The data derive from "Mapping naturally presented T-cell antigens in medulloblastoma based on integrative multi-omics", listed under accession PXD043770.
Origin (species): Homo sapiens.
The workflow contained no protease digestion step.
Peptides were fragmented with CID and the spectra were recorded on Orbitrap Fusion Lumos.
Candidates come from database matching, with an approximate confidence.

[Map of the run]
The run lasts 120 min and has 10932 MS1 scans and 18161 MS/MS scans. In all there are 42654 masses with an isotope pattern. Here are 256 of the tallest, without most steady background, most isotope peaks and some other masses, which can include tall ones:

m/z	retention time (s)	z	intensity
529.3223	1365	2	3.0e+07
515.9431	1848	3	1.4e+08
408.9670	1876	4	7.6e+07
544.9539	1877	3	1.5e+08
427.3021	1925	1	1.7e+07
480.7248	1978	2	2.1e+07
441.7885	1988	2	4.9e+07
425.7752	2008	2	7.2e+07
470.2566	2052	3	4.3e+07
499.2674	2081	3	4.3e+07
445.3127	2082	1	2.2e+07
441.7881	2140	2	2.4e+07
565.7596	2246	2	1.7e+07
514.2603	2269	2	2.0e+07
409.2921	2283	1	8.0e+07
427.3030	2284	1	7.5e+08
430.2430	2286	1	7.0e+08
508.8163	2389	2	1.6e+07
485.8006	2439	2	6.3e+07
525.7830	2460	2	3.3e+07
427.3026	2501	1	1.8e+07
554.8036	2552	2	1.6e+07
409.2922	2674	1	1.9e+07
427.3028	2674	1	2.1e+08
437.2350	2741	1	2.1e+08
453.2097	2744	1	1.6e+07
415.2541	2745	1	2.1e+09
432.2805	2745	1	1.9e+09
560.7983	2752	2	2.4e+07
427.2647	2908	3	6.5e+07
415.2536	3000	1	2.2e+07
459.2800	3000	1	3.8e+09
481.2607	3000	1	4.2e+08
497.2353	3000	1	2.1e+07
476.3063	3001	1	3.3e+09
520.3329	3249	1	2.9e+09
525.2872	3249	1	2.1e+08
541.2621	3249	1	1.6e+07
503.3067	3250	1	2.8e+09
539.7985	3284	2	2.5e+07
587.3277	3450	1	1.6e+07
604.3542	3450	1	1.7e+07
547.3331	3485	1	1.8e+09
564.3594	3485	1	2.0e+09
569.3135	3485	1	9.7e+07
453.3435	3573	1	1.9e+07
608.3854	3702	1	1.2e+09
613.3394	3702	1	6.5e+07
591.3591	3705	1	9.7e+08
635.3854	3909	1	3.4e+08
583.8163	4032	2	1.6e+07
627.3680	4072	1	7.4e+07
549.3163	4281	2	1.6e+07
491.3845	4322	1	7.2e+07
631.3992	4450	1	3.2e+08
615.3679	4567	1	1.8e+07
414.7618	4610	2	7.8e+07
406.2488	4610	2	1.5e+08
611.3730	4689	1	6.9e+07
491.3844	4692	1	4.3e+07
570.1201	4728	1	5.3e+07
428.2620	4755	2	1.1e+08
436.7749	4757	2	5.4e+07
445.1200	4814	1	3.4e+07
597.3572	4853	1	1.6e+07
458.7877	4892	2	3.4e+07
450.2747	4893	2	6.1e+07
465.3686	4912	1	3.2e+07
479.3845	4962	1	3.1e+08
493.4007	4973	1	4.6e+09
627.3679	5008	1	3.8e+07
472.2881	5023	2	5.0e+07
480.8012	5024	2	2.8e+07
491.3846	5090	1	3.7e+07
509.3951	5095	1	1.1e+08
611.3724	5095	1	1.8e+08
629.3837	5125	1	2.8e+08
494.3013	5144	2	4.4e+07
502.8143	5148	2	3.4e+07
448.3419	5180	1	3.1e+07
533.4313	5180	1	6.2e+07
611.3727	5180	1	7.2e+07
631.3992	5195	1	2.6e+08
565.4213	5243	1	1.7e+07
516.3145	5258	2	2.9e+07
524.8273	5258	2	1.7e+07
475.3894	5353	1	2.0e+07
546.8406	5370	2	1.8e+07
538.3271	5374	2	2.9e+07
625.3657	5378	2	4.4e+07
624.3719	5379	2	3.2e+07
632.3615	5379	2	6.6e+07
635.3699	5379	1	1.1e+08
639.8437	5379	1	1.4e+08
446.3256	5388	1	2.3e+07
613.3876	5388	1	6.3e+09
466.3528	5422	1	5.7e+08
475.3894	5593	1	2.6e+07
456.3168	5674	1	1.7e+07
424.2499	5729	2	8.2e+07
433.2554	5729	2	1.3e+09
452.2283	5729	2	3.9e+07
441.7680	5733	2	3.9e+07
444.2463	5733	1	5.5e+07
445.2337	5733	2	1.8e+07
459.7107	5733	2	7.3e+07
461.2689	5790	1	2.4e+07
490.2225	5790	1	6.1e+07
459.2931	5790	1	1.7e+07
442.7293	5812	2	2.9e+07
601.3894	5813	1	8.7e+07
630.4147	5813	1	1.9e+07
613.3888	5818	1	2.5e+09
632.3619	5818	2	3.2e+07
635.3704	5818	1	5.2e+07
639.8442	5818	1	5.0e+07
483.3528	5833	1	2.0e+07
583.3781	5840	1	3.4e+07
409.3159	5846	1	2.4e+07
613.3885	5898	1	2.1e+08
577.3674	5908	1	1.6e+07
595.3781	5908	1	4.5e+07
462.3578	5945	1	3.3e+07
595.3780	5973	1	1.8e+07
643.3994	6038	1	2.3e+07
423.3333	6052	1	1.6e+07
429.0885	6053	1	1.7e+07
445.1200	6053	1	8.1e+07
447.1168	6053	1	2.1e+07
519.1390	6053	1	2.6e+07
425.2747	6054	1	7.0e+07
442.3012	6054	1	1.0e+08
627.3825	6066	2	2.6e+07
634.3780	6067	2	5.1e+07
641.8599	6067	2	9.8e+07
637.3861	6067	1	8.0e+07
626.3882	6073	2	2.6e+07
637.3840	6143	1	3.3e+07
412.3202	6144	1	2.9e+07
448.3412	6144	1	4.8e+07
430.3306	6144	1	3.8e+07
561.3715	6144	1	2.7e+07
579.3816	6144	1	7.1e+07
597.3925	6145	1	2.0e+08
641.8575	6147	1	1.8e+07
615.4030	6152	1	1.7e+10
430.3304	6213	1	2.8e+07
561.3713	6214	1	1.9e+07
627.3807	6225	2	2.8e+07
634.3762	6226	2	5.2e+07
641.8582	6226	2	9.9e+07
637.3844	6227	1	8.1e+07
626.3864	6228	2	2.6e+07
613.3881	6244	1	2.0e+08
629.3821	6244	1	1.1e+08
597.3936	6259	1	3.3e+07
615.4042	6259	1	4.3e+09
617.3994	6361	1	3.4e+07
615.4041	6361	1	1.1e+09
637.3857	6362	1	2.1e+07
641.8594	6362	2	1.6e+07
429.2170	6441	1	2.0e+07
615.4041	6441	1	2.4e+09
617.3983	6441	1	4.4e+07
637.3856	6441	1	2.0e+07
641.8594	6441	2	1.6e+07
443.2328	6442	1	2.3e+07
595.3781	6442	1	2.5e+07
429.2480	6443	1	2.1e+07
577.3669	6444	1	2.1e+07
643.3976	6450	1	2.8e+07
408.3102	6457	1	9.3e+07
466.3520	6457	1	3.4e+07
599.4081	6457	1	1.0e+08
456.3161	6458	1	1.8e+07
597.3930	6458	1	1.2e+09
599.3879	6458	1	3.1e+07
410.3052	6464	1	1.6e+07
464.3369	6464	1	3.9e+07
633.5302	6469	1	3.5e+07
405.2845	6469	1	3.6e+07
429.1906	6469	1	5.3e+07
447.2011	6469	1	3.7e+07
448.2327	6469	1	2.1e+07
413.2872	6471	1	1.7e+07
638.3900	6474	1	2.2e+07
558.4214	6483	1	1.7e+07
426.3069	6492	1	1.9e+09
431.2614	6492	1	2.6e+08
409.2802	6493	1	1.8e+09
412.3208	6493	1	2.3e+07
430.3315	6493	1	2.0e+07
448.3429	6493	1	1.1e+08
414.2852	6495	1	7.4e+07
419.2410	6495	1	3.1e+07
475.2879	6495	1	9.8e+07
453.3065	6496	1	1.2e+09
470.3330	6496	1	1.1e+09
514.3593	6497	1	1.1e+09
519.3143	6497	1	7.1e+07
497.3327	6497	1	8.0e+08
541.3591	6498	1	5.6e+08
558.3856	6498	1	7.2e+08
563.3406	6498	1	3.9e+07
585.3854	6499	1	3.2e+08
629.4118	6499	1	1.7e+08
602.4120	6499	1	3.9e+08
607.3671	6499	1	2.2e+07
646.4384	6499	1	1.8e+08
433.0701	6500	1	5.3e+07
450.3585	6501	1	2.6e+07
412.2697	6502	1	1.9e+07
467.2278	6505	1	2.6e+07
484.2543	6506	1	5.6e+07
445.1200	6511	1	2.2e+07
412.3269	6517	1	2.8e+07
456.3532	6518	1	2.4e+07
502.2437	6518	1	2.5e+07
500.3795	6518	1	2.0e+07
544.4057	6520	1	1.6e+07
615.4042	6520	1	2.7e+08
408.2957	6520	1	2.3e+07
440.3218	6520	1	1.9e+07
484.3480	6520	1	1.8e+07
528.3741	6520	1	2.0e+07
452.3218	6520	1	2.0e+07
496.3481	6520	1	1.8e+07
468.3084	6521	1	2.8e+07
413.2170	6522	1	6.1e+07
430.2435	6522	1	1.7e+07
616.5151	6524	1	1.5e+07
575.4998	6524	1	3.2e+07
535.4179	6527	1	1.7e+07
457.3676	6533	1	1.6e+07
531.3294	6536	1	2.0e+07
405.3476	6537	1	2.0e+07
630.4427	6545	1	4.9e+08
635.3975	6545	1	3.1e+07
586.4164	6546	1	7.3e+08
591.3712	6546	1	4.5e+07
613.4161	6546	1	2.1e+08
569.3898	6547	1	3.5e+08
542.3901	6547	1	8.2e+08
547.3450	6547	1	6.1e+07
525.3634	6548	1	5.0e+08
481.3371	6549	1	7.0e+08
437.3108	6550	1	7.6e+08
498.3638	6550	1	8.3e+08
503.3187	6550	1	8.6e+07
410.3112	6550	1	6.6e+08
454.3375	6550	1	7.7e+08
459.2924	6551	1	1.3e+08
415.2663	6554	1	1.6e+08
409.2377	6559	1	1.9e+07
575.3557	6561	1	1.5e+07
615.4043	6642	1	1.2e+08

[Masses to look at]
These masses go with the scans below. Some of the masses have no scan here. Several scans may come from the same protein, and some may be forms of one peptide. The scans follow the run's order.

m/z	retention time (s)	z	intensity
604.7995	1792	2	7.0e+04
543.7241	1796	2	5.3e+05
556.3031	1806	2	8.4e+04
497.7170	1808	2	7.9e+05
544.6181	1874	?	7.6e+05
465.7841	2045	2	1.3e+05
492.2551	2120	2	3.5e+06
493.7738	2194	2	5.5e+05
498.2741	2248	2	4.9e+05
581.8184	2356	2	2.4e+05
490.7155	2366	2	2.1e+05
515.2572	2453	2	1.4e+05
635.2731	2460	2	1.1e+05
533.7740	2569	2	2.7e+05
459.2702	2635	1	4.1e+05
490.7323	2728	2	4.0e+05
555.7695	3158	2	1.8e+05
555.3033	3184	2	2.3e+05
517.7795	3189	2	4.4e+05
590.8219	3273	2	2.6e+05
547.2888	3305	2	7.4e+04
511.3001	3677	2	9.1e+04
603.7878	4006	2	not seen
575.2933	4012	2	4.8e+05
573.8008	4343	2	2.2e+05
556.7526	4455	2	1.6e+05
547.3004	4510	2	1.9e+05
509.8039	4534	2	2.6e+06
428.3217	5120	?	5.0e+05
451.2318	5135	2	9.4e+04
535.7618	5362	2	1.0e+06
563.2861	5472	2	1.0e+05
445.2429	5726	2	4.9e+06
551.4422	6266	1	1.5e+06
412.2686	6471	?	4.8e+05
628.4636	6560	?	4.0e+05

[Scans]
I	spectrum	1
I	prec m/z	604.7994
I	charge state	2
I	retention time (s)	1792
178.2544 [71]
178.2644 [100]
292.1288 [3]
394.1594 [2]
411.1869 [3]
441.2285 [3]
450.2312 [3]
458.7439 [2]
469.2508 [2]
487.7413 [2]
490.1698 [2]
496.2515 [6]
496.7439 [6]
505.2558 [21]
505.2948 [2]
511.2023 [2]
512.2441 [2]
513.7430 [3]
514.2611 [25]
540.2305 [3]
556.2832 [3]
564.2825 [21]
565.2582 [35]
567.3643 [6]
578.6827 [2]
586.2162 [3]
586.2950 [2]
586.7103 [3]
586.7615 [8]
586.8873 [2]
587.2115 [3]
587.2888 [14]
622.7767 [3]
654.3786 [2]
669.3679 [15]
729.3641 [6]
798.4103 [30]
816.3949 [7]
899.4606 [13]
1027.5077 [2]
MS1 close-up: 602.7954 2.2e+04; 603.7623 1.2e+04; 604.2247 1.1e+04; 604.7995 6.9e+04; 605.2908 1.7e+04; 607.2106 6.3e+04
Proposed sequence: SPRQSLETQY
Match confidence: confident
Source protein: Serine/threonine-protein kinase SIK2 (SIK2, Q9H0K1)
Fragment assignments: y2-18 292.13 | y3-17 394.16 | y3 411.19 | b8-18^2 441.23 | b8^2 450.23 | b4 469.25 | b9-18^2 505.26 | b9^2 514.26 | y4 540.23 | b5 556.28 | b6 669.37 | b7 798.41 | b8 899.46 | b9 1027.51

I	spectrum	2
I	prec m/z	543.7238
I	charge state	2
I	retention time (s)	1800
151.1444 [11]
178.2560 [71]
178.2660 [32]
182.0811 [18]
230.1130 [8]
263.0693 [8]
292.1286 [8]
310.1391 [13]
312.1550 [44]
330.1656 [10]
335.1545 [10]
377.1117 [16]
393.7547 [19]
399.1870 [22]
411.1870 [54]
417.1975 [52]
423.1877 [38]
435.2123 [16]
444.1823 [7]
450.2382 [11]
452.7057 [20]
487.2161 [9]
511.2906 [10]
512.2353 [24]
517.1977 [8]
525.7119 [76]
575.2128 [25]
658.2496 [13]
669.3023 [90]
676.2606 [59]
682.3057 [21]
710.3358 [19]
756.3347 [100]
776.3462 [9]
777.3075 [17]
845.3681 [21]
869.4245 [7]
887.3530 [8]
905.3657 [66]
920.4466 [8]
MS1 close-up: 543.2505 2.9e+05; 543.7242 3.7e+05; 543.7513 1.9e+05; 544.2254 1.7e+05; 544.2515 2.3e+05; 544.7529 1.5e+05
Proposed sequence: M(ox)DNPTTTQY
Match confidence: confident
Source protein: Dynein light chain roadblock-type 1 (DYNLRB1, Q9NP97)
Fragment assignments: y1 182.08 | b2 263.07 | y2-18 292.13 | y2 310.14 | b3 377.11 | y3 411.19 | y4 512.24 | b5 575.21 | b6-18 658.25 | b6 676.26 | y6 710.34 | b7 777.31 | b8-18 887.35 | b8 905.37
Apparently also in the isolation window: DTISPYSRM(ox) (2+, m/z 543.25): b3 330.17 | b4 417.20 | y5 669.30 | y6 756.33 | b8 920.45

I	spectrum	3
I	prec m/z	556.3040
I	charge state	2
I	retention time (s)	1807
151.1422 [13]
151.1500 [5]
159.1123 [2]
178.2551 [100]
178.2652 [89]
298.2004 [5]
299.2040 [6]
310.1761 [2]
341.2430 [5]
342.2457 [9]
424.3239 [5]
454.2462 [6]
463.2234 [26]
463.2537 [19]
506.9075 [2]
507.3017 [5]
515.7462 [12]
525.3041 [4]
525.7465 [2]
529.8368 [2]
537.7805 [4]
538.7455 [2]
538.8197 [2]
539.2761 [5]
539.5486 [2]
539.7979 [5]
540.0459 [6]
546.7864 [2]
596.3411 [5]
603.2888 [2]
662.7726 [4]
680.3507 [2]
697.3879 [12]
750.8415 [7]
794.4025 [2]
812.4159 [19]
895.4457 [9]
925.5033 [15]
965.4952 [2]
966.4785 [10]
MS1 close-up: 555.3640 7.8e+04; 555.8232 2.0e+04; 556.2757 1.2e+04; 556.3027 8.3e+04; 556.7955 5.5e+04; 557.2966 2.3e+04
Proposed sequence: SVIDTASKYK
Match confidence: confident
Source protein: Rho guanine nucleotide exchange factor 17 (ARHGEF17, Q96PE2)
Fragment assignments: a2 159.11 | y2 310.18 | y8-18^2 454.25 | y8^2 463.25 | y4 525.30 | y5 596.34 | y6 697.39 | y7-18 794.40 | y7 812.42 | y8 925.50 | b9 965.50

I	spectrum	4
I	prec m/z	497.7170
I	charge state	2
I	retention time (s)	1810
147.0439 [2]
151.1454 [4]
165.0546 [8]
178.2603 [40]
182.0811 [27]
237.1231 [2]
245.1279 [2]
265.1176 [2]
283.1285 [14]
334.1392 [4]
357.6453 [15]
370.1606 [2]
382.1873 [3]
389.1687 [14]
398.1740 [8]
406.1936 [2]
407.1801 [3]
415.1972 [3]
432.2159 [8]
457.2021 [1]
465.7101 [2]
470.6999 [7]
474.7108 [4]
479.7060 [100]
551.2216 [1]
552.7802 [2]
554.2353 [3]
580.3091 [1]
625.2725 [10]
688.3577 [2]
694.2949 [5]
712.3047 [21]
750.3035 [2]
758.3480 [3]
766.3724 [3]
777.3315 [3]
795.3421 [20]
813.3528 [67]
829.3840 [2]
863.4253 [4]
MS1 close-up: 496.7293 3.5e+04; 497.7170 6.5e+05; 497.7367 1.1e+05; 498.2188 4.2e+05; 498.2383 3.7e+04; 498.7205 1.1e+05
Proposed sequence: FPHGDASTY
Match confidence: confident
Source protein: A-type potassium channel modulatory protein KCNIP1 (KCNIP1, Q9NZI2)
Fragment assignments: y1 182.08 | b2 245.13 | y2-18 265.12 | y2 283.13 | y3 370.16 | b3 382.19 | b8-18^2 398.17 | b8^2 407.18 | b5 554.24 | b6 625.27 | b7-18 694.29 | b7 712.30 | y7 750.30 | b8-18 795.34 | b8 813.35

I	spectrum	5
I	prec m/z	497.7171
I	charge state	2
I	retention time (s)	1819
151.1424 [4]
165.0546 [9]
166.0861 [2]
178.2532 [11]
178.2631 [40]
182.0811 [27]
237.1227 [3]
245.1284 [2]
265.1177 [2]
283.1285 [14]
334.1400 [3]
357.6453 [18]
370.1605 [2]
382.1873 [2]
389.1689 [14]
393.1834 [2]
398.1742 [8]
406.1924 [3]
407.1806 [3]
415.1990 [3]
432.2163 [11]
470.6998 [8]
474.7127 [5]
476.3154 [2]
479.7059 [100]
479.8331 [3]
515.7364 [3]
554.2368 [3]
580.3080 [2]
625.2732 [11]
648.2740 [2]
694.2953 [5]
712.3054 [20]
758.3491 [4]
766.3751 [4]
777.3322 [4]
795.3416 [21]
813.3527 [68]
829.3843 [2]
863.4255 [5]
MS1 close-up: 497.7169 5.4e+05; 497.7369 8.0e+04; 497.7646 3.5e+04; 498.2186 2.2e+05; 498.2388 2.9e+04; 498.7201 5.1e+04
Same precursor as scan 4 and at about the same time. Recurring here: that scan's b5, b6, b7, b8, b8^2, y1, y2 and y3.
Proposed sequence: FPHGDASTY
Match confidence: confident
Source protein: A-type potassium channel modulatory protein KCNIP1 (KCNIP1, Q9NZI2)
Fragment assignments: y1 182.08 | b2 245.13 | y2-18 265.12 | y2 283.13 | y3 370.16 | b3 382.19 | b8-18^2 398.17 | b8^2 407.18 | b5 554.24 | b6 625.27 | b7-18 694.30 | b7 712.31 | b8-18 795.34 | b8 813.35

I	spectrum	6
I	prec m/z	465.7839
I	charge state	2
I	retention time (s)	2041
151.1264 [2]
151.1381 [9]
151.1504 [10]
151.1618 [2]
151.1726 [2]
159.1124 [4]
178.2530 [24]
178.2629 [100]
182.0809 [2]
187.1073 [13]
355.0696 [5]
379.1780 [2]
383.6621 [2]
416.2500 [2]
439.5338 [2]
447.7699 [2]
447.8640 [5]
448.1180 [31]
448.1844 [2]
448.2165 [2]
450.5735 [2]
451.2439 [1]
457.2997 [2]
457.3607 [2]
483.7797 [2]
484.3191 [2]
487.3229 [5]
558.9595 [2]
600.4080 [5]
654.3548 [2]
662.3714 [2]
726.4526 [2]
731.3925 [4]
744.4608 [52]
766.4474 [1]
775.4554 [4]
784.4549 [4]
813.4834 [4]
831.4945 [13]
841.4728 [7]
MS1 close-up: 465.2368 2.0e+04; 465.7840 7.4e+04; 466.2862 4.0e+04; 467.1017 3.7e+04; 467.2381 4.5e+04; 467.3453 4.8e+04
Proposed sequence: VSGSIQVLK
Match confidence: confident
Source protein: Syntaxin-10 (STX10, O60499)
Fragment assignments: a2 159.11 | b2 187.11 | y8^2 416.25 | y4 487.32 | y5 600.41 | y7-18 726.45 | y7 744.46 | b8-18 766.45 | b8 784.45 | y8-18 813.48 | y8 831.49

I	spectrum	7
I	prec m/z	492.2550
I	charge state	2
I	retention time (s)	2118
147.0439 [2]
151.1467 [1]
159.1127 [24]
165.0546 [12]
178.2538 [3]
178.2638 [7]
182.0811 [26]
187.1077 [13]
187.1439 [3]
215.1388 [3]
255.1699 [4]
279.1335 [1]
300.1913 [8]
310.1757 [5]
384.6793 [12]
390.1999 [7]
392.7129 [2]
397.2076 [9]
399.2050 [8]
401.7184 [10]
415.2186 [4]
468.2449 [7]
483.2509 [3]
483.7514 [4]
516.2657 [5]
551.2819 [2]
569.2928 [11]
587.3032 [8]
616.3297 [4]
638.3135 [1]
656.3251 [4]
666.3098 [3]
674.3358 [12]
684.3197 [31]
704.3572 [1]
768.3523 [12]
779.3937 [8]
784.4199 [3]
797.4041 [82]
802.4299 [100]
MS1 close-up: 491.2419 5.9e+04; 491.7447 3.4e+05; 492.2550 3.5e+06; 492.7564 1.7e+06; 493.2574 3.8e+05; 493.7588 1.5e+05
Against scan 3, this peptide measures about 128.10 Da lighter. Shifted by that mass: scan 3's y2 to 182.08 (y1 here), y4 to 397.21 (y3 here), y5 to 468.24 (y4 here), y6 to 569.29 (y5 here), y7 to 684.32 (y6 here).
Proposed sequence: SVIDTASKY
Match confidence: confident
Source protein: Rho guanine nucleotide exchange factor 17 (ARHGEF17, Q96PE2)
Fragment assignments: a2 159.11 | y1 182.08 | b2 187.11 | b3 300.19 | y2 310.18 | y7-18^2 390.20 | b8-18^2 392.71 | y3 397.21 | y7^2 399.21 | b8^2 401.72 | b4 415.22 | y4 468.24 | p-18^2 483.25 | b5 516.27 | y5-18 551.28 | y5 569.29 | b6 587.30 | b7-18 656.33 | y6-18 666.31 | b7 674.34 | y6 684.32 | y7-18 779.39 | b8-18 784.42 | y7 797.40 | b8 802.43

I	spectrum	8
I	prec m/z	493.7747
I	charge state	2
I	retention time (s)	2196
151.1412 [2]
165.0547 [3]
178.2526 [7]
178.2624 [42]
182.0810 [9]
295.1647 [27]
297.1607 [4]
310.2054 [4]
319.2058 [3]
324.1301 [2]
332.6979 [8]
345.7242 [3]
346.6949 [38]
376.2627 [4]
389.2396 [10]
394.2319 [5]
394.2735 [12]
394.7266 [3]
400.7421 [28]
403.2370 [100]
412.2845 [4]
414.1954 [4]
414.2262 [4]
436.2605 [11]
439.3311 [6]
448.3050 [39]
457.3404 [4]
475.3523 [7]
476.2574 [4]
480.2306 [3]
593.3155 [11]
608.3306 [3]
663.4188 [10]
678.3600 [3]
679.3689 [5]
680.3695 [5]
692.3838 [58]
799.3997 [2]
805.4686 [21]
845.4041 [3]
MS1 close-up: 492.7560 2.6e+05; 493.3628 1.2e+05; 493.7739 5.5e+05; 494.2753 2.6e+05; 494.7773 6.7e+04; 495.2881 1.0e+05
Proposed sequence: DAHRIVLY
Match confidence: confident
Source protein: Patatin-like phospholipase domain-containing protein 6 (PNPLA6, Q8IY17)
Fragment assignments: y1 182.08 | y2 295.16 | b5^2 297.16 | b3 324.13 | b6^2 346.69 | y3 394.23 | b7-17^2 394.73 | y6^2 400.74 | b7^2 403.24 | y7^2 436.26 | b4 480.23 | b5 593.32 | y5 663.42 | b6 692.38 | b7 805.47

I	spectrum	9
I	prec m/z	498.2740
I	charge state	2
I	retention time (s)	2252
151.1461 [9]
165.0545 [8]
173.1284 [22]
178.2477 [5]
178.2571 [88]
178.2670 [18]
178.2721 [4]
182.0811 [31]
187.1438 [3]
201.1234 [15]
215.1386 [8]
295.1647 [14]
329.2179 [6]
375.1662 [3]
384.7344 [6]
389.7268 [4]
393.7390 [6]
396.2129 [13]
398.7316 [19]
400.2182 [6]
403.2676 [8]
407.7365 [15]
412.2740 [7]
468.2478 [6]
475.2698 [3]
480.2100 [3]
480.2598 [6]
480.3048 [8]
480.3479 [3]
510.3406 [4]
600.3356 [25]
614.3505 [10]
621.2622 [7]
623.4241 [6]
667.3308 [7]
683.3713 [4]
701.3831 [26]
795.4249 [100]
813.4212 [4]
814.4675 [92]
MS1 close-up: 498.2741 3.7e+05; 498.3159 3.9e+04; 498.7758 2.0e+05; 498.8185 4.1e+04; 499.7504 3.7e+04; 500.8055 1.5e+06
Proposed sequence: TVKDGVTLY
Match confidence: confident
Source protein: Structural maintenance of chromosomes flexible hinge domain-containing protein 1 (SMCHD1, A6NHR9)
Fragment assignments: a2 173.13 | y1 182.08 | int. TL-28 187.14 | b2 201.12 | int. TL 215.14 | y2 295.16 | b3 329.22 | y3 396.21 | b8-18^2 398.73 | int. VKDG 400.22 | b8^2 407.74 | b6 600.34 | y6 667.33 | b7-18 683.37 | b7 701.38 | y7 795.42 | b8 814.47

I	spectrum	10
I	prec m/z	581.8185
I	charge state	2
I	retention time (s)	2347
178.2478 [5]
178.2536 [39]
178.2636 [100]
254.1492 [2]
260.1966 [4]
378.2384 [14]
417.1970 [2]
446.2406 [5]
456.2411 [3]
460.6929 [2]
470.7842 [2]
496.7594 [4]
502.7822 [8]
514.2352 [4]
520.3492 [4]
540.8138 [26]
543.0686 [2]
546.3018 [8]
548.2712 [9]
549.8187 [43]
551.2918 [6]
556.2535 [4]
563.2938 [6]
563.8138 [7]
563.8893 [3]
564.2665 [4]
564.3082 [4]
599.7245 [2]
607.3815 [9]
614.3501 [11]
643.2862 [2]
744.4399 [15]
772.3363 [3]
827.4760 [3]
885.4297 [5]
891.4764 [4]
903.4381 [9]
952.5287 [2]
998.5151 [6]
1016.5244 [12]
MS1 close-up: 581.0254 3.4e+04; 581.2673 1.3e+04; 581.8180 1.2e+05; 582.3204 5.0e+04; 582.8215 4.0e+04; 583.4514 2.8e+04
Proposed sequence: ASLM(ox)HSFILK
Match confidence: confident
Source protein: Dynein light chain roadblock-type 1 (DYNLRB1, Q9NP97)
Fragment assignments: b3-18 254.15 | y2 260.20 | y7^2 446.24 | y8-64^2 470.78 | y8^2 502.78 | y4 520.35 | y9^2 546.30 | p-64^2 549.82 | b5 556.25 | y5 607.38 | b6 643.29 | y6 744.44 | y7-64 827.48 | b8-18 885.43 | y7 891.48 | b8 903.44 | b9-64 952.53 | b9-18 998.52 | b9 1016.52

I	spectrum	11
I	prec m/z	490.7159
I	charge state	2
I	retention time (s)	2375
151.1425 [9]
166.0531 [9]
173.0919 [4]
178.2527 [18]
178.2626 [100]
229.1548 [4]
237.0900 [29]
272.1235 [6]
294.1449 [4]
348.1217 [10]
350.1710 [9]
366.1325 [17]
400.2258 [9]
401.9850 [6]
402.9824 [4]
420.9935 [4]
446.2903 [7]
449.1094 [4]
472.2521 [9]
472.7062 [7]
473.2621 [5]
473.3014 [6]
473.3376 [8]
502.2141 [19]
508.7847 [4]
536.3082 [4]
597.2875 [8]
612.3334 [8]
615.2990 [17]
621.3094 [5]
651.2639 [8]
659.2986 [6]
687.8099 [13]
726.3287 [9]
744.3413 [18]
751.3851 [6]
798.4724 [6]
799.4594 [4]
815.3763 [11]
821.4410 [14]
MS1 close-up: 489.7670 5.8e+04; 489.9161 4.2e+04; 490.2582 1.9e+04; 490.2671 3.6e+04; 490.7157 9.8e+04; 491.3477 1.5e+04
Proposed sequence: ETVGDLEAM(ox)
Match confidence: confident
Source protein: Dynactin subunit 1 (DCTN1, Q14203)
Fragment assignments: y1 166.05 | y2-64 173.09 | y2 237.09 | int. VGD 272.12 | y3-18 348.12 | y3 366.13 | b5 502.21 | b6-18 597.29 | b6 615.30 | y6 651.26 | b7-18 726.33 | b7 744.34 | b8 815.38

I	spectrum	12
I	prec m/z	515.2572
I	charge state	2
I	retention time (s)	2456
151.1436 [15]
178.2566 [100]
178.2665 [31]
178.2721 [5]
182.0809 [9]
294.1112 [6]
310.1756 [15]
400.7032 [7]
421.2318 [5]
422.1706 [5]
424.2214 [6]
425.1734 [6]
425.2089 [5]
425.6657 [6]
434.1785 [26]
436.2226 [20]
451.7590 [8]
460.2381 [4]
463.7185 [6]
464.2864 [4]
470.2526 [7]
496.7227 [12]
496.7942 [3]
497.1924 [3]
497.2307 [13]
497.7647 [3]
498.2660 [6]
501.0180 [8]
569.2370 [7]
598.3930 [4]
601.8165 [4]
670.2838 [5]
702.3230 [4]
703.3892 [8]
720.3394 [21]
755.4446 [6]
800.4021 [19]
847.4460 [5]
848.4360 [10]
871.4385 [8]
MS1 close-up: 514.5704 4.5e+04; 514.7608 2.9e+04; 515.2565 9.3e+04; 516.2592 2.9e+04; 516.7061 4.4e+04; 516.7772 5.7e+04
Proposed sequence: SAAPM(ox)FVKY
Match confidence: confident
Source protein: Ras-associated and pleckstrin homology domains-containing protein 1 (RAPH1, Q70E73)
Fragment assignments: y1 182.08 | y2 310.18 | y6^2 400.70 | y7^2 436.22 | b7-18 702.32 | b7 720.34 | y6 800.40 | b8 848.44 | y7 871.44
Apparently also in the isolation window: ASLSTFQQM(ox) (2+, m/z 514.74): y2 294.11 | y3 422.17 | b5 460.24 | y4 569.24 | y5 670.28

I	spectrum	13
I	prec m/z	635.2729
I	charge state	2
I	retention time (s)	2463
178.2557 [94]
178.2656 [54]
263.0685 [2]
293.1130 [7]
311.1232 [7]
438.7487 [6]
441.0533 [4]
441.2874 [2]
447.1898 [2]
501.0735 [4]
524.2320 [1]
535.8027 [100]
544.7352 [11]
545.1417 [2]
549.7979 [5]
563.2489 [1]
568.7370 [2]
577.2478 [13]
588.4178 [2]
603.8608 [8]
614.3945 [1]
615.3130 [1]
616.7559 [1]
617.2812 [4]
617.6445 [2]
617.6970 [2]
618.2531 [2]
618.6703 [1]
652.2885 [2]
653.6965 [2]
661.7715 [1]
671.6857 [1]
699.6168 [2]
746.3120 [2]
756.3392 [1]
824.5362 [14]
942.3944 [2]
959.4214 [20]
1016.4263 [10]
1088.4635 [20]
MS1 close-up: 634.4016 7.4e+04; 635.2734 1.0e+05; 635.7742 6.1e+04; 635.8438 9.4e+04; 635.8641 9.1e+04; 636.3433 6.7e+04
Proposed sequence: EPNNYQNVEY
Match confidence: fairly confident
Source protein: Macrophage mannose receptor 1 (MRC1, P22897)
Fragment assignments: y2-18 293.11 | y2 311.12 | y4 524.23 | b5 618.25 | y5 652.29 | b6 746.31 | b8-17 942.39 | b8 959.42 | b9 1088.46

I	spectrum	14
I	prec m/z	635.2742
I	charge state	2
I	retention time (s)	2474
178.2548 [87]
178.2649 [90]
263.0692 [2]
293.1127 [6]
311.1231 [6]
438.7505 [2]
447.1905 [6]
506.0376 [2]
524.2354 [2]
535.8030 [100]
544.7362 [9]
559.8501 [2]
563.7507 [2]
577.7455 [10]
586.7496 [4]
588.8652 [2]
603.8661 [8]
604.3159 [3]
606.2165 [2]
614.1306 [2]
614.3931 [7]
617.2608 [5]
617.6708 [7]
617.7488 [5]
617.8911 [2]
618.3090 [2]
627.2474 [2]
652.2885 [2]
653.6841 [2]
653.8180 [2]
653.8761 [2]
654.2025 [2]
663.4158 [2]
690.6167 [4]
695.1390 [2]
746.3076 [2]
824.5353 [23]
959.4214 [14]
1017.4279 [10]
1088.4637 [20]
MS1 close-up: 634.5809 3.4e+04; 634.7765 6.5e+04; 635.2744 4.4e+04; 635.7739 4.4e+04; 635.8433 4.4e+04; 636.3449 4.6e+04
The same precursor as scan 13 and at about the same time. The peaks in common include that scan's b6, b8, b9, y2, y4 and y5.
Proposed sequence: EPNNYQNVEY
Match confidence: fairly confident
Source protein: Macrophage mannose receptor 1 (MRC1, P22897)
Fragment assignments: y2-18 293.11 | y2 311.12 | y4 524.24 | y5 652.29 | b6 746.31 | b8 959.42 | b9 1088.46

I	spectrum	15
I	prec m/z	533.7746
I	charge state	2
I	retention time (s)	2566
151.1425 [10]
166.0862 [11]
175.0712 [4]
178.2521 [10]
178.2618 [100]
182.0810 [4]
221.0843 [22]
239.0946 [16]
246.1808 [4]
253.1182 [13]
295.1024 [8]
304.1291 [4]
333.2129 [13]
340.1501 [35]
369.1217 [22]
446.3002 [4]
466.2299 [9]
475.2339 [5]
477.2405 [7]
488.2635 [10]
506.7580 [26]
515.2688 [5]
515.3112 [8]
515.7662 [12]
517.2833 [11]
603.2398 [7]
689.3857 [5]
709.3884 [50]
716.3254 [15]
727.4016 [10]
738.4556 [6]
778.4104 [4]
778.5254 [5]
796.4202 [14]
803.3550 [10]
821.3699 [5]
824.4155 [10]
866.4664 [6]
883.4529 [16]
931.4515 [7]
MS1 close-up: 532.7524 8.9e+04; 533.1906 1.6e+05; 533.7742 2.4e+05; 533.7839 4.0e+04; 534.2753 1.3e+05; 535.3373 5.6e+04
Proposed sequence: ELKQDISSF
Match confidence: confident
Source protein: Short transient receptor potential channel 4 (TRPC4, Q9UBN4) (or a close relative)
Fragment assignments: y1 166.09 | y2 253.12 | y3 340.15 | b6-18 709.39 | b6 727.40 | b7-18 796.42 | y7 824.42 | b8-18 883.45

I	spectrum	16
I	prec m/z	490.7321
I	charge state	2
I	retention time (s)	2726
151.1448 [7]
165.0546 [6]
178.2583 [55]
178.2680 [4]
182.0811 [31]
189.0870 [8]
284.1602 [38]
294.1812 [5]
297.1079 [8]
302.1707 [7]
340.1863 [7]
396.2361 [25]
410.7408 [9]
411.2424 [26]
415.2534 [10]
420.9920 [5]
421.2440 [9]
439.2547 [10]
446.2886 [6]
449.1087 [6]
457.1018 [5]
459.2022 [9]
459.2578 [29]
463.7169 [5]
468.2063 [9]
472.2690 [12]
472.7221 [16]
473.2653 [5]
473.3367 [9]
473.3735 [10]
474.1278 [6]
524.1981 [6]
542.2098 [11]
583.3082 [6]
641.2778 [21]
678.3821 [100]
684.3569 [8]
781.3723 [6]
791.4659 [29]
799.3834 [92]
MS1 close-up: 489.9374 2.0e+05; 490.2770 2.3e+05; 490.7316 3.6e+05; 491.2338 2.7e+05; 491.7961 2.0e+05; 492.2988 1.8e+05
Proposed sequence: EPIVGSTDY
Match confidence: confident
Source protein: Spectrin alpha chain, non-erythrocytic 1 (SPTAN1, Q13813)
Fragment assignments: y1 182.08 | y2 297.11 | b3 340.19 | b4-18 421.24 | b4 439.25 | y5-18 524.20 | y5 542.21 | b6 583.31 | y6 641.28 | b7 684.36 | b8-18 781.37 | b8 799.38

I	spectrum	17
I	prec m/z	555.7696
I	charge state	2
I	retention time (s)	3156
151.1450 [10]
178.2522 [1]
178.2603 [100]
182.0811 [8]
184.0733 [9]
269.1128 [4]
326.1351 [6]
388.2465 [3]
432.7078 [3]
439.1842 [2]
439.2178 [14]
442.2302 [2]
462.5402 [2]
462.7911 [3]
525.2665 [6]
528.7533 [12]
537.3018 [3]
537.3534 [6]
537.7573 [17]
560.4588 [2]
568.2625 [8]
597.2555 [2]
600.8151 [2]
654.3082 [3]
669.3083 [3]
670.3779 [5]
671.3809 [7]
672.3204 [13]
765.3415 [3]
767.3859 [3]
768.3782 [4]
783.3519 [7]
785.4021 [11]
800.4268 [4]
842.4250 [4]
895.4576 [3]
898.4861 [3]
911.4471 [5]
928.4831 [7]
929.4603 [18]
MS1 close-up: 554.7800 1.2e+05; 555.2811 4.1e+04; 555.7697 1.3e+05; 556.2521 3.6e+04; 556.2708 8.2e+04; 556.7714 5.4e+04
Proposed sequence: EVVNTELGSY
Match confidence: confident
Source protein: Calmodulin-binding transcription activator 1 (CAMTA1, Q9Y6Y1)
Fragment assignments: y1 182.08 | y2 269.11 | y3 326.14 | y4 439.22 | b4 442.23 | b5-18 525.27 | y5 568.26 | b6-18 654.31 | y6 669.31 | b6 672.32 | y7-18 765.34 | b7-18 767.39 | b7-17 768.38 | y7 783.35 | b7 785.40 | b8 842.43 | b9-18 911.45 | b9 929.46

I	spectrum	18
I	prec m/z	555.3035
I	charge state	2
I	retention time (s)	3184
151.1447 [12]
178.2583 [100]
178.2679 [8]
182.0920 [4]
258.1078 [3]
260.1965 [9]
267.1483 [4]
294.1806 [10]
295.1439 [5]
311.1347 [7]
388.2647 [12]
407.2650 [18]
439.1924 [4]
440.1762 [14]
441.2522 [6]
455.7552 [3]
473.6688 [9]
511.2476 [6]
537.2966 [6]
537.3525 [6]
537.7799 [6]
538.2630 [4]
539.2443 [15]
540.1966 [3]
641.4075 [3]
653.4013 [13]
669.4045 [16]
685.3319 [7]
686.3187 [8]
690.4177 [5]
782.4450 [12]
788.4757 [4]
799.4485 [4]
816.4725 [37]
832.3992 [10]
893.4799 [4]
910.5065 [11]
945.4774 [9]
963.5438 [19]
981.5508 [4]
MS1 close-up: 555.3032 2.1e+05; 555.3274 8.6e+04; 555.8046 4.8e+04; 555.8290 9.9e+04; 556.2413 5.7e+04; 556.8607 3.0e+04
Proposed sequence: QAQEVFFLK
Match confidence: confident
Source protein: Programmed cell death 6-interacting protein (PDCD6IP, Q8WUM4)
Fragment assignments: b2-18 182.09 | int. QE 258.11 | y2 260.20 | int. FF-28 267.15 | int. FF 295.14 | b3-17 311.13 | y3 407.27 | b4-18 439.19 | b4-17 440.18 | y7^2 455.76 | b5-18 538.26 | b5-17 539.24 | y5 653.40 | b6-18 685.33 | b6-17 686.32 | y6 782.45 | b7-18 832.40 | y7-17 893.48 | y7 910.51 | b8-18 945.48

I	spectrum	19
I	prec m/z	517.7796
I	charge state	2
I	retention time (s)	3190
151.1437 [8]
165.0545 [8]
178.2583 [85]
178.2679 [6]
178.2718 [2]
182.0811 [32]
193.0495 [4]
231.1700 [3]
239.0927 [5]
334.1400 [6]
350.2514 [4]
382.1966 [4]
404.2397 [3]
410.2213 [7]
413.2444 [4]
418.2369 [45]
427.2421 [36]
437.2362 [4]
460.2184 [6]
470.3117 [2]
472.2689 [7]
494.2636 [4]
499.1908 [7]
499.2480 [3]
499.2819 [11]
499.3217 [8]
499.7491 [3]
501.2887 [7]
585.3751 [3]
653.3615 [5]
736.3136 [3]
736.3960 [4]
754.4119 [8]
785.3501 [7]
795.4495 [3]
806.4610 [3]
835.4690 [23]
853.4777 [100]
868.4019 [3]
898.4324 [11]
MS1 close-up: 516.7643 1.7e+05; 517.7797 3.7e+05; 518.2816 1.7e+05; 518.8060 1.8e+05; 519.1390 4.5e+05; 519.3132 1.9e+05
Proposed sequence: NPITVQTVY
Match confidence: fairly confident
Source protein: Lipopolysaccharide-induced tumor necrosis factor-alpha factor (LITAF, Q99732)
Fragment assignments: y1 182.08 | y3 382.20 | b6 653.36 | b7-18 736.40 | b7 754.41 | b8-18 835.47 | b8 853.48

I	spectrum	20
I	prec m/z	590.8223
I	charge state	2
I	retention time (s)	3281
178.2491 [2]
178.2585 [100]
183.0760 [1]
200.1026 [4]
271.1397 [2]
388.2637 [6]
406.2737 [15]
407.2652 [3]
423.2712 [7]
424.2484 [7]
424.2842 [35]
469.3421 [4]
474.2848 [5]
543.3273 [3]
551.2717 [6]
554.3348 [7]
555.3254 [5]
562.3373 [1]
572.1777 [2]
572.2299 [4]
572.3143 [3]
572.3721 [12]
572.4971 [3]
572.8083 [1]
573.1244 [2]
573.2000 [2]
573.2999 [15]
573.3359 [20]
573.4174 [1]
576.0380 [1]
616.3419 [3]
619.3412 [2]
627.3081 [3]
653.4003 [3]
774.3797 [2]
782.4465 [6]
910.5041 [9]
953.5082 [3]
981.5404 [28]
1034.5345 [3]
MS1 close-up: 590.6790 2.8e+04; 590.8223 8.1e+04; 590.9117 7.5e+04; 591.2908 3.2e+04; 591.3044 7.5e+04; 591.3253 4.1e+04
Against scan 18, the neutral mass is about 71.04 Da heavier. Recurring here: scan 18's y3, y5, y6 and y7.
Proposed sequence: AQAQEVFFLK
Match confidence: confident
Source protein: Programmed cell death 6-interacting protein (PDCD6IP, Q8WUM4)
Fragment assignments: b2-17 183.08 | b2 200.10 | b3 271.14 | y3 407.27 | y4 554.33 | b6 627.31 | y5 653.40 | b7 774.38 | y6 782.45 | y7 910.50 | y8 981.54 | b9 1034.53

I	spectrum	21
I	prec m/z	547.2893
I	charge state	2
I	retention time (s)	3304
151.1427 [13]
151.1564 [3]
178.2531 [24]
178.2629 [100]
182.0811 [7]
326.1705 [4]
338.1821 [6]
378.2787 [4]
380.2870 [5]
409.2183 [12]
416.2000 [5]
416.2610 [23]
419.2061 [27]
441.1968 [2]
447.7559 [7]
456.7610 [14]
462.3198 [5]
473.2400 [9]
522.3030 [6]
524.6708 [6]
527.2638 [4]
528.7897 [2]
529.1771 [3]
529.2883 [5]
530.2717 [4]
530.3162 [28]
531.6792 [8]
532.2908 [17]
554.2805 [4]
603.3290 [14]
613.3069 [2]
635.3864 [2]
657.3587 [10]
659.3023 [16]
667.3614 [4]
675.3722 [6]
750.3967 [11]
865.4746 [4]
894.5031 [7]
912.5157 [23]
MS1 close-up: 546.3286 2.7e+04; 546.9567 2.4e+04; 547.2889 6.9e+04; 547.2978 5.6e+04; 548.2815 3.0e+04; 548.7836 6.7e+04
Proposed sequence: ETIFALPRM(ox)
Match confidence: confident
Source protein: Bridge-like lipid transfer protein family member 1 (BLTP1, Q2LD37)
Fragment assignments: b3-18 326.17 | y3 419.21 | b4-18 473.24 | y4 532.29 | y5 603.33 | b6-18 657.36 | b6 675.37 | y6 750.40

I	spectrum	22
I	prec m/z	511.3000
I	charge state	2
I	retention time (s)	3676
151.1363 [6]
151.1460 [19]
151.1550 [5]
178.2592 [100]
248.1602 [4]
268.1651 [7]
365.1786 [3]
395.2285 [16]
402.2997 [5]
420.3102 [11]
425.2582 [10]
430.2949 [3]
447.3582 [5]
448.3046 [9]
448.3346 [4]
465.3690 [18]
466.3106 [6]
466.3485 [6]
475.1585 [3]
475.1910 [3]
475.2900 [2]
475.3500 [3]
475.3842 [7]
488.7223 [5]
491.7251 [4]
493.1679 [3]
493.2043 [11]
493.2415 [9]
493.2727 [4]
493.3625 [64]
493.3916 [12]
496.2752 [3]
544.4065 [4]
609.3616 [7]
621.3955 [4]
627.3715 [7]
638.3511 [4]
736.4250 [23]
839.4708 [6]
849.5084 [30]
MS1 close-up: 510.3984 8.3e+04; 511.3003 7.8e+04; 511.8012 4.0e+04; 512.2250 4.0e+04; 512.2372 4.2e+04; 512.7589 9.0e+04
Proposed sequence: ATIDLLFTK
Match confidence: confident
Source protein: Bridge-like lipid transfer protein family member 1 (BLTP1, Q2LD37)
Fragment assignments: y2 248.16 | b3-18 268.17 | y3 395.23 | y7^2 425.26 | int. LLFT 475.29 | b5-18 496.28 | b6-18 609.36 | y5 621.40 | b6 627.37 | y6 736.43 | y7 849.51

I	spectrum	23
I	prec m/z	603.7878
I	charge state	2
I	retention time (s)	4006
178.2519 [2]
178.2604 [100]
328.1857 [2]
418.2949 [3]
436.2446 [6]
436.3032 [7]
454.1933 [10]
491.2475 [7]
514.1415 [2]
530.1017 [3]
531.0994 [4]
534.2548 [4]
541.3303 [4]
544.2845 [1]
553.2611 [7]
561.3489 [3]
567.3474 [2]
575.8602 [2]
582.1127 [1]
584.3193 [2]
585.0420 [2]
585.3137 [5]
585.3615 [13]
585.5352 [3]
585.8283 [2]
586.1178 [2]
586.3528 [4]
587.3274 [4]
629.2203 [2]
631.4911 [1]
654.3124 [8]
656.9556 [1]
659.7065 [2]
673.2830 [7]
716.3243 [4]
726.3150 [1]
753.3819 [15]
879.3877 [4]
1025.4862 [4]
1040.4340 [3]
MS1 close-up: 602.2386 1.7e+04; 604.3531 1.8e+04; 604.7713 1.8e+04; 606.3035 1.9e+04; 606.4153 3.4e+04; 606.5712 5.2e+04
Proposed sequence: DVIYYVNGTY
Match confidence: confident
Source protein: RING finger protein 145 (RNF145, Q96MT1)
Fragment assignments: b3 328.19 | y4 454.19 | b4 491.25 | y5 553.26 | b5 654.31 | y6 716.32 | b6 753.38 | y7 879.39 | b9 1025.49

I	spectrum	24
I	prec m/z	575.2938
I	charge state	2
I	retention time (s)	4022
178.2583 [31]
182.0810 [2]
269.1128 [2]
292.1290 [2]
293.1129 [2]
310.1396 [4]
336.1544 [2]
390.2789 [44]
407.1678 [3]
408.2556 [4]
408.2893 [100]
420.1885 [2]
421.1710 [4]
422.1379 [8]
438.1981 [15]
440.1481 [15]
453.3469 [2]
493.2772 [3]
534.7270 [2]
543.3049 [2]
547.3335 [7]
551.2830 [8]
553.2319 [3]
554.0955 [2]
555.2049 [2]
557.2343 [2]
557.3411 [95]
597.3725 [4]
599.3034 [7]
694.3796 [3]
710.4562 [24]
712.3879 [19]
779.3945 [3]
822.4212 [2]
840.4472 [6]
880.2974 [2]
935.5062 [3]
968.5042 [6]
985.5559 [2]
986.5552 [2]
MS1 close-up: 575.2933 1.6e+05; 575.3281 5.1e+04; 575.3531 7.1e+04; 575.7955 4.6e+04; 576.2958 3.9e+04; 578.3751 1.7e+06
Proposed sequence: EQIDLLQQY
Match confidence: confident
Source protein: Structural maintenance of chromosomes flexible hinge domain-containing protein 1 (SMCHD1, A6NHR9)
Fragment assignments: y1 182.08 | y2-18 292.13 | y2-17 293.11 | y2 310.14 | y3-18 420.19 | y3-17 421.17 | y3 438.20 | y4 551.28 | b5 599.30 | b6-18 694.38 | b6 712.39 | y6 779.39 | b7 840.45 | b8 968.50

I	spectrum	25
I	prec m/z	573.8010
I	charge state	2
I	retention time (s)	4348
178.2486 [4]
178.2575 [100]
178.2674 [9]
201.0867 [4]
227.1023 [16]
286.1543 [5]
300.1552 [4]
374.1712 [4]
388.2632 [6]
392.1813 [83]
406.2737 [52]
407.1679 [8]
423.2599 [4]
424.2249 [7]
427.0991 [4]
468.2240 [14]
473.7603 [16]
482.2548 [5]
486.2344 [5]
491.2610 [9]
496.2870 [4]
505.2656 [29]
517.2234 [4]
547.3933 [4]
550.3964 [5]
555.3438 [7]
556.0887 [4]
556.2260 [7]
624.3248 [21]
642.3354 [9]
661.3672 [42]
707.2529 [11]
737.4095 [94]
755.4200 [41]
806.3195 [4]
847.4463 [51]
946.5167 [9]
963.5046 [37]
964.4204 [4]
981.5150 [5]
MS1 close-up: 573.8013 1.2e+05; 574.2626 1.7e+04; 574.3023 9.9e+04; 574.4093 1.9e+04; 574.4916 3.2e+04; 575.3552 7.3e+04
Proposed sequence: EAVWRLPEF
Match confidence: confident
Source protein: HLA class II histocompatibility antigen, DO alpha chain (HLA-DOA, P06340)
Fragment assignments: b2 201.09 | int. PE 227.10 | int. VW 286.15 | b3 300.16 | y3-18 374.17 | y3 392.18 | y6^2 424.22 | b4-18 468.22 | y7^2 473.76 | b8-18^2 482.25 | b4 486.23 | b8^2 491.26 | int. RLPE 496.29 | y4 505.27 | int. VWRL 555.34 | b5-18 624.32 | b5 642.34 | y5 661.37 | b6-18 737.41 | b6 755.42 | y6 847.45 | y7 946.52 | b8-18 963.50 | b8 981.52

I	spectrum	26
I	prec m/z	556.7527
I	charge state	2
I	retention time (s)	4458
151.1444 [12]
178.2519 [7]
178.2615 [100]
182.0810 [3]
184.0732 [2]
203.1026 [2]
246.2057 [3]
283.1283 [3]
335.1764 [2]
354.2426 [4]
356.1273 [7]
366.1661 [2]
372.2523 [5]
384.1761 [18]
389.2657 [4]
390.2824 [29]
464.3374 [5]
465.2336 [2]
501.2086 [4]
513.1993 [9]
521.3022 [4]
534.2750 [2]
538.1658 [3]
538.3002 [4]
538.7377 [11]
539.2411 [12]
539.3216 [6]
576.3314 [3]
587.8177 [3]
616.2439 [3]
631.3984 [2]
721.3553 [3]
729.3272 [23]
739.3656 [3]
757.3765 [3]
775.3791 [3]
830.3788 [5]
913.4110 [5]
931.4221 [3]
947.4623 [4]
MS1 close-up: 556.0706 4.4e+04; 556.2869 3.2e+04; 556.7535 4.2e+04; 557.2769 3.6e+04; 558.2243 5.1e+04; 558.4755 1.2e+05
Proposed sequence: (pyro)-QPM(ox)PYLTTY
Match confidence: confident
Source protein: YTH domain-containing family protein 3 (YTHDF3, Q7Z739)
Fragment assignments: y1 182.08 | y2 283.13 | b3 356.13 | y3-18 366.17 | y3 384.18 | b5 616.24 | b6 729.33 | y6-18 739.37 | y6 757.38 | b7 830.38 | b8-18 913.41 | b8 931.42

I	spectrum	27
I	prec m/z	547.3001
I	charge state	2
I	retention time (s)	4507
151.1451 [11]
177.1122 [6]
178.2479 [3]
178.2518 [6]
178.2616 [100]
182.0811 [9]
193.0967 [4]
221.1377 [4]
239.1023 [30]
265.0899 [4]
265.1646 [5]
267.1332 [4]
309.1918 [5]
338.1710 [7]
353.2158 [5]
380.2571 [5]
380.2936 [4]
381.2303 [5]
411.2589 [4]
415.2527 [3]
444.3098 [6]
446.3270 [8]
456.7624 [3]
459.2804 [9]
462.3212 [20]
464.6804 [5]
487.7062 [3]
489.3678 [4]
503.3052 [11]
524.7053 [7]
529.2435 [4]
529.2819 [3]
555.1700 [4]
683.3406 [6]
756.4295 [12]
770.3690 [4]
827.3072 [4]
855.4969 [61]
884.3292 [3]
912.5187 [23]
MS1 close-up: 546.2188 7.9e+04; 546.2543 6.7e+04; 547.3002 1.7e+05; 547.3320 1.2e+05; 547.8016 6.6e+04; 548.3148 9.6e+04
Proposed sequence: LPISPTFVGY
Match confidence: confident
Source protein: Solute carrier family 23 member 2 (SLC23A2, Q9UGH3)
Fragment assignments: y1 182.08 | y2 239.10 | y3 338.17 | b4 411.26 | y6 683.34 | b7 756.43 | y7 770.37 | b8 855.50 | b9 912.52

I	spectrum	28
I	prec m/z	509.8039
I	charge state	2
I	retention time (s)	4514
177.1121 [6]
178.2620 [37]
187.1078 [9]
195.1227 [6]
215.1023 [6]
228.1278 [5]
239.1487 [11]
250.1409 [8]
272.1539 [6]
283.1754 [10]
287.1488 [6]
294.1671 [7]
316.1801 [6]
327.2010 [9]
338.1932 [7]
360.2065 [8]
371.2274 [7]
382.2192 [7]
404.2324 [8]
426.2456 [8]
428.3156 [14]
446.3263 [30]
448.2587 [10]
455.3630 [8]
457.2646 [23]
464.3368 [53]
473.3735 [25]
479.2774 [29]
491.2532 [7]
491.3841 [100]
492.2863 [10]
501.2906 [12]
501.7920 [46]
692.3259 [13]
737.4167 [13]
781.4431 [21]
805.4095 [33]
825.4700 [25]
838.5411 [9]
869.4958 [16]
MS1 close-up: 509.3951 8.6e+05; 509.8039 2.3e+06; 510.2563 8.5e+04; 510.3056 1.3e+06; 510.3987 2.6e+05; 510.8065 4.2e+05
Proposed sequence: unknown

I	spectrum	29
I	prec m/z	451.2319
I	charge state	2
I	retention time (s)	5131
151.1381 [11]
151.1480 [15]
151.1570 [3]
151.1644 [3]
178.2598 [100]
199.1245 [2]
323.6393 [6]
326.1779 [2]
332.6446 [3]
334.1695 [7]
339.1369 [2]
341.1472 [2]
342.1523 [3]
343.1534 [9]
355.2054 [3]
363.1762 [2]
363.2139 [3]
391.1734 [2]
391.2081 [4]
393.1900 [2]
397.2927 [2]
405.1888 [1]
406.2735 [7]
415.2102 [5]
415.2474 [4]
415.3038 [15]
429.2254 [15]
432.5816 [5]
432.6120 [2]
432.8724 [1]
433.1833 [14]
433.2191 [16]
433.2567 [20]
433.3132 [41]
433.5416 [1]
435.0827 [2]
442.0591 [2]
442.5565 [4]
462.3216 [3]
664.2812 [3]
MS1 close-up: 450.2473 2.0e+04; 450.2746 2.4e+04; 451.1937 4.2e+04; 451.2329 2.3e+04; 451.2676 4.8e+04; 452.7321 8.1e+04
Proposed sequence: not identified

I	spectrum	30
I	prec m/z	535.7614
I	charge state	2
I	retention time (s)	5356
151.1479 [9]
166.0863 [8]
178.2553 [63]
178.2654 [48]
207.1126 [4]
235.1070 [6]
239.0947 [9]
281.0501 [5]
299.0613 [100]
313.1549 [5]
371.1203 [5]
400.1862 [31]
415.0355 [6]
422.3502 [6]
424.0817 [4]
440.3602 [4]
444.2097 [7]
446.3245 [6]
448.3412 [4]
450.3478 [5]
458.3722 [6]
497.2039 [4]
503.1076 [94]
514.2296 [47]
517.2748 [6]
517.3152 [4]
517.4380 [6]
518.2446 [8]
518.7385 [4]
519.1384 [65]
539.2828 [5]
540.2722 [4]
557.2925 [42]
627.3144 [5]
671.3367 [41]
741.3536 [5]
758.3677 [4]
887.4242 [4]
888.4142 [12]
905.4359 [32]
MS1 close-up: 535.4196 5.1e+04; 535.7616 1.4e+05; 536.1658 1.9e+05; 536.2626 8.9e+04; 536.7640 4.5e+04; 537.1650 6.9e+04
Proposed sequence: DTINLNSFF
Match confidence: confident
Source protein: E3 ubiquitin-protein ligase RNF213 (RNF213, Q63HN8)
Fragment assignments: y1 166.09 | y2 313.15 | y3 400.19 | b4 444.21 | y4-17 497.20 | y4 514.23 | b5-18 539.28 | b5-17 540.27 | b5 557.29 | y5 627.31 | b6 671.34 | y6 741.35 | b7 758.37 | b8-18 887.42 | b8-17 888.41 | b8 905.44

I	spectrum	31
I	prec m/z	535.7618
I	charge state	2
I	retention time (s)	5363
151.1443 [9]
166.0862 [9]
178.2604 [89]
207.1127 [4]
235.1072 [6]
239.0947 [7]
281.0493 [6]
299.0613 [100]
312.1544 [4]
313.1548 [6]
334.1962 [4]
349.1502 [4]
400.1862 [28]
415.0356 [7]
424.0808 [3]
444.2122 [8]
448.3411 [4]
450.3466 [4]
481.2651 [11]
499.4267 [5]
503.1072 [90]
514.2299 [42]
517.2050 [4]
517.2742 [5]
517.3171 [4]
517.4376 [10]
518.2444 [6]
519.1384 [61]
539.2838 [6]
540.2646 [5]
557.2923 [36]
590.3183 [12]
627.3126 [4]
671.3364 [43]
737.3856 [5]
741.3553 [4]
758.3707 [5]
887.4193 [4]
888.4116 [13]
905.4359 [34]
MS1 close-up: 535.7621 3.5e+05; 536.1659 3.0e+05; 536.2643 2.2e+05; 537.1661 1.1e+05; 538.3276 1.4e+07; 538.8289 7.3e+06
The same precursor as scan 30 and at about the same time. Recurring here: that scan's b7, b8, y1, y2, y3, y4, y5 and y6.
Proposed sequence: DTINLNSFF
Match confidence: confident
Source protein: E3 ubiquitin-protein ligase RNF213 (RNF213, Q63HN8)
Fragment assignments: y1 166.09 | b3-18 312.15 | y2 313.15 | int. NSF 349.15 | y3 400.19 | b4 444.21 | y4 514.23 | b5-18 539.28 | b5-17 540.26 | b5 557.29 | y5 627.31 | b6 671.34 | y6 741.36 | b7 758.37 | b8-18 887.42 | b8-17 888.41 | b8 905.44

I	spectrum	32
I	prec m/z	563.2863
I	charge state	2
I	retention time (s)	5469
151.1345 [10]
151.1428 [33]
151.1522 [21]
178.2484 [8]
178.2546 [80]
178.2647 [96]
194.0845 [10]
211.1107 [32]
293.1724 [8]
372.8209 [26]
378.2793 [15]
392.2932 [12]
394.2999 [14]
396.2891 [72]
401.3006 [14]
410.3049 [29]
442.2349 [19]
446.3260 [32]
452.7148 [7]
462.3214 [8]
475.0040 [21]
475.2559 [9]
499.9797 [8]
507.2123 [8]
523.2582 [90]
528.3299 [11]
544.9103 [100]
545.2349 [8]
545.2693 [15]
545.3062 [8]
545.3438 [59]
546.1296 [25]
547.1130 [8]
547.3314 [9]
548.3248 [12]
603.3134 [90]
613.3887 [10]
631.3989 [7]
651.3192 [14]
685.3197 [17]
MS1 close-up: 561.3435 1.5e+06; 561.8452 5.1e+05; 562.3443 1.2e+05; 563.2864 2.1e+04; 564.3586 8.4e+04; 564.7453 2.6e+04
Proposed sequence: DVFIGAPLFM(ox)
Match confidence: tentative
Source protein: Integrin alpha-V (ITGAV, P06756), if the peptide is right
Fragment assignments: b4 475.26 | y4 523.26 | b6 603.31 | y6 651.32

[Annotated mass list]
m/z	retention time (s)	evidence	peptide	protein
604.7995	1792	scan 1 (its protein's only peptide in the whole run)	SPRQSLETQY	SIK2 (rests on one peptide)
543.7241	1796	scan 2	M(ox)DNPTTTQY	DYNLRB1
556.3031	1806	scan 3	SVIDTASKYK	ARHGEF17
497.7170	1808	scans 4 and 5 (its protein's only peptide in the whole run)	FPHGDASTY	KCNIP1 (rests on one peptide)
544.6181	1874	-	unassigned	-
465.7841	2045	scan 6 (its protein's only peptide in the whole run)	VSGSIQVLK	STX10 (rests on one peptide)
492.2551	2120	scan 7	SVIDTASKY	ARHGEF17
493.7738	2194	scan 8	DAHRIVLY	PNPLA6
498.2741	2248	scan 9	TVKDGVTLY	SMCHD1
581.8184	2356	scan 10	ASLM(ox)HSFILK	DYNLRB1
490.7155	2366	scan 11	ETVGDLEAM(ox)	DCTN1
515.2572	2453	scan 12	SAAPM(ox)FVKY	RAPH1
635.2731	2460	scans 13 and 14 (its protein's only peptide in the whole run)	EPNNYQNVEY	MRC1 (rests on one peptide)
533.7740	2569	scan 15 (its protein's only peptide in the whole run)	ELKQDISSF	TRPC4 (or a close relative) (rests on one peptide)
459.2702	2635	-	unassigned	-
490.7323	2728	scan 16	EPIVGSTDY	SPTAN1
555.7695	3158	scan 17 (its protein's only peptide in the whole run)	EVVNTELGSY	CAMTA1 (rests on one peptide)
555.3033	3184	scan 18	QAQEVFFLK	PDCD6IP
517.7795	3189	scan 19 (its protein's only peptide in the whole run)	NPITVQTVY	LITAF (rests on one peptide)
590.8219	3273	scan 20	AQAQEVFFLK	PDCD6IP
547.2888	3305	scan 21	ETIFALPRM(ox)	BLTP1
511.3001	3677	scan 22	ATIDLLFTK	BLTP1
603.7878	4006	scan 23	DVIYYVNGTY	RNF145
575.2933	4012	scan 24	EQIDLLQQY	SMCHD1
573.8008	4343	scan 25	EAVWRLPEF	HLA-DOA
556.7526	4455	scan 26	(pyro)-QPM(ox)PYLTTY	YTHDF3
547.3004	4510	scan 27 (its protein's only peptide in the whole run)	LPISPTFVGY	SLC23A2 (rests on one peptide)
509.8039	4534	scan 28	likely a PEG-type polymer or detergent, one of a series with steps of C2H4O	-
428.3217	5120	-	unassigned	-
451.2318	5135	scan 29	unassigned	-
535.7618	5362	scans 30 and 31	DTINLNSFF	RNF213
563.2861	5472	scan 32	DVFIGAPLFM(ox) (uncertain)	ITGAV, if the peptide is right
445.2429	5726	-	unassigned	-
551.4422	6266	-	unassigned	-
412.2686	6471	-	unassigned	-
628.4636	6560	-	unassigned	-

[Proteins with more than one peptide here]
- Scans 2 and 10: 2 peptides of Dynein light chain roadblock-type 1 (DYNLRB1, Q9NP97). These scans cover residues 34-52 of its 96 residues.
- Scans 3 and 7: 2 peptides of Rho guanine nucleotide exchange factor 17 (ARHGEF17, Q96PE2). These scans cover residues 1339-1348 of its 2063 residues.
- Scans 9 and 24: 2 peptides of Structural maintenance of chromosomes flexible hinge domain-containing protein 1 (SMCHD1, A6NHR9). These scans cover residues 90-98 and 1904-1912 of its 2005 residues.
- Scans 18 and 20: 2 peptides of Programmed cell death 6-interacting protein (PDCD6IP, Q8WUM4). These scans cover residues 193-202 of its 868 residues.
- Scans 21 and 22: 2 peptides of Bridge-like lipid transfer protein family member 1 (BLTP1, Q2LD37). These scans cover residues 393-401 and 4807-4815 of its 5005 residues.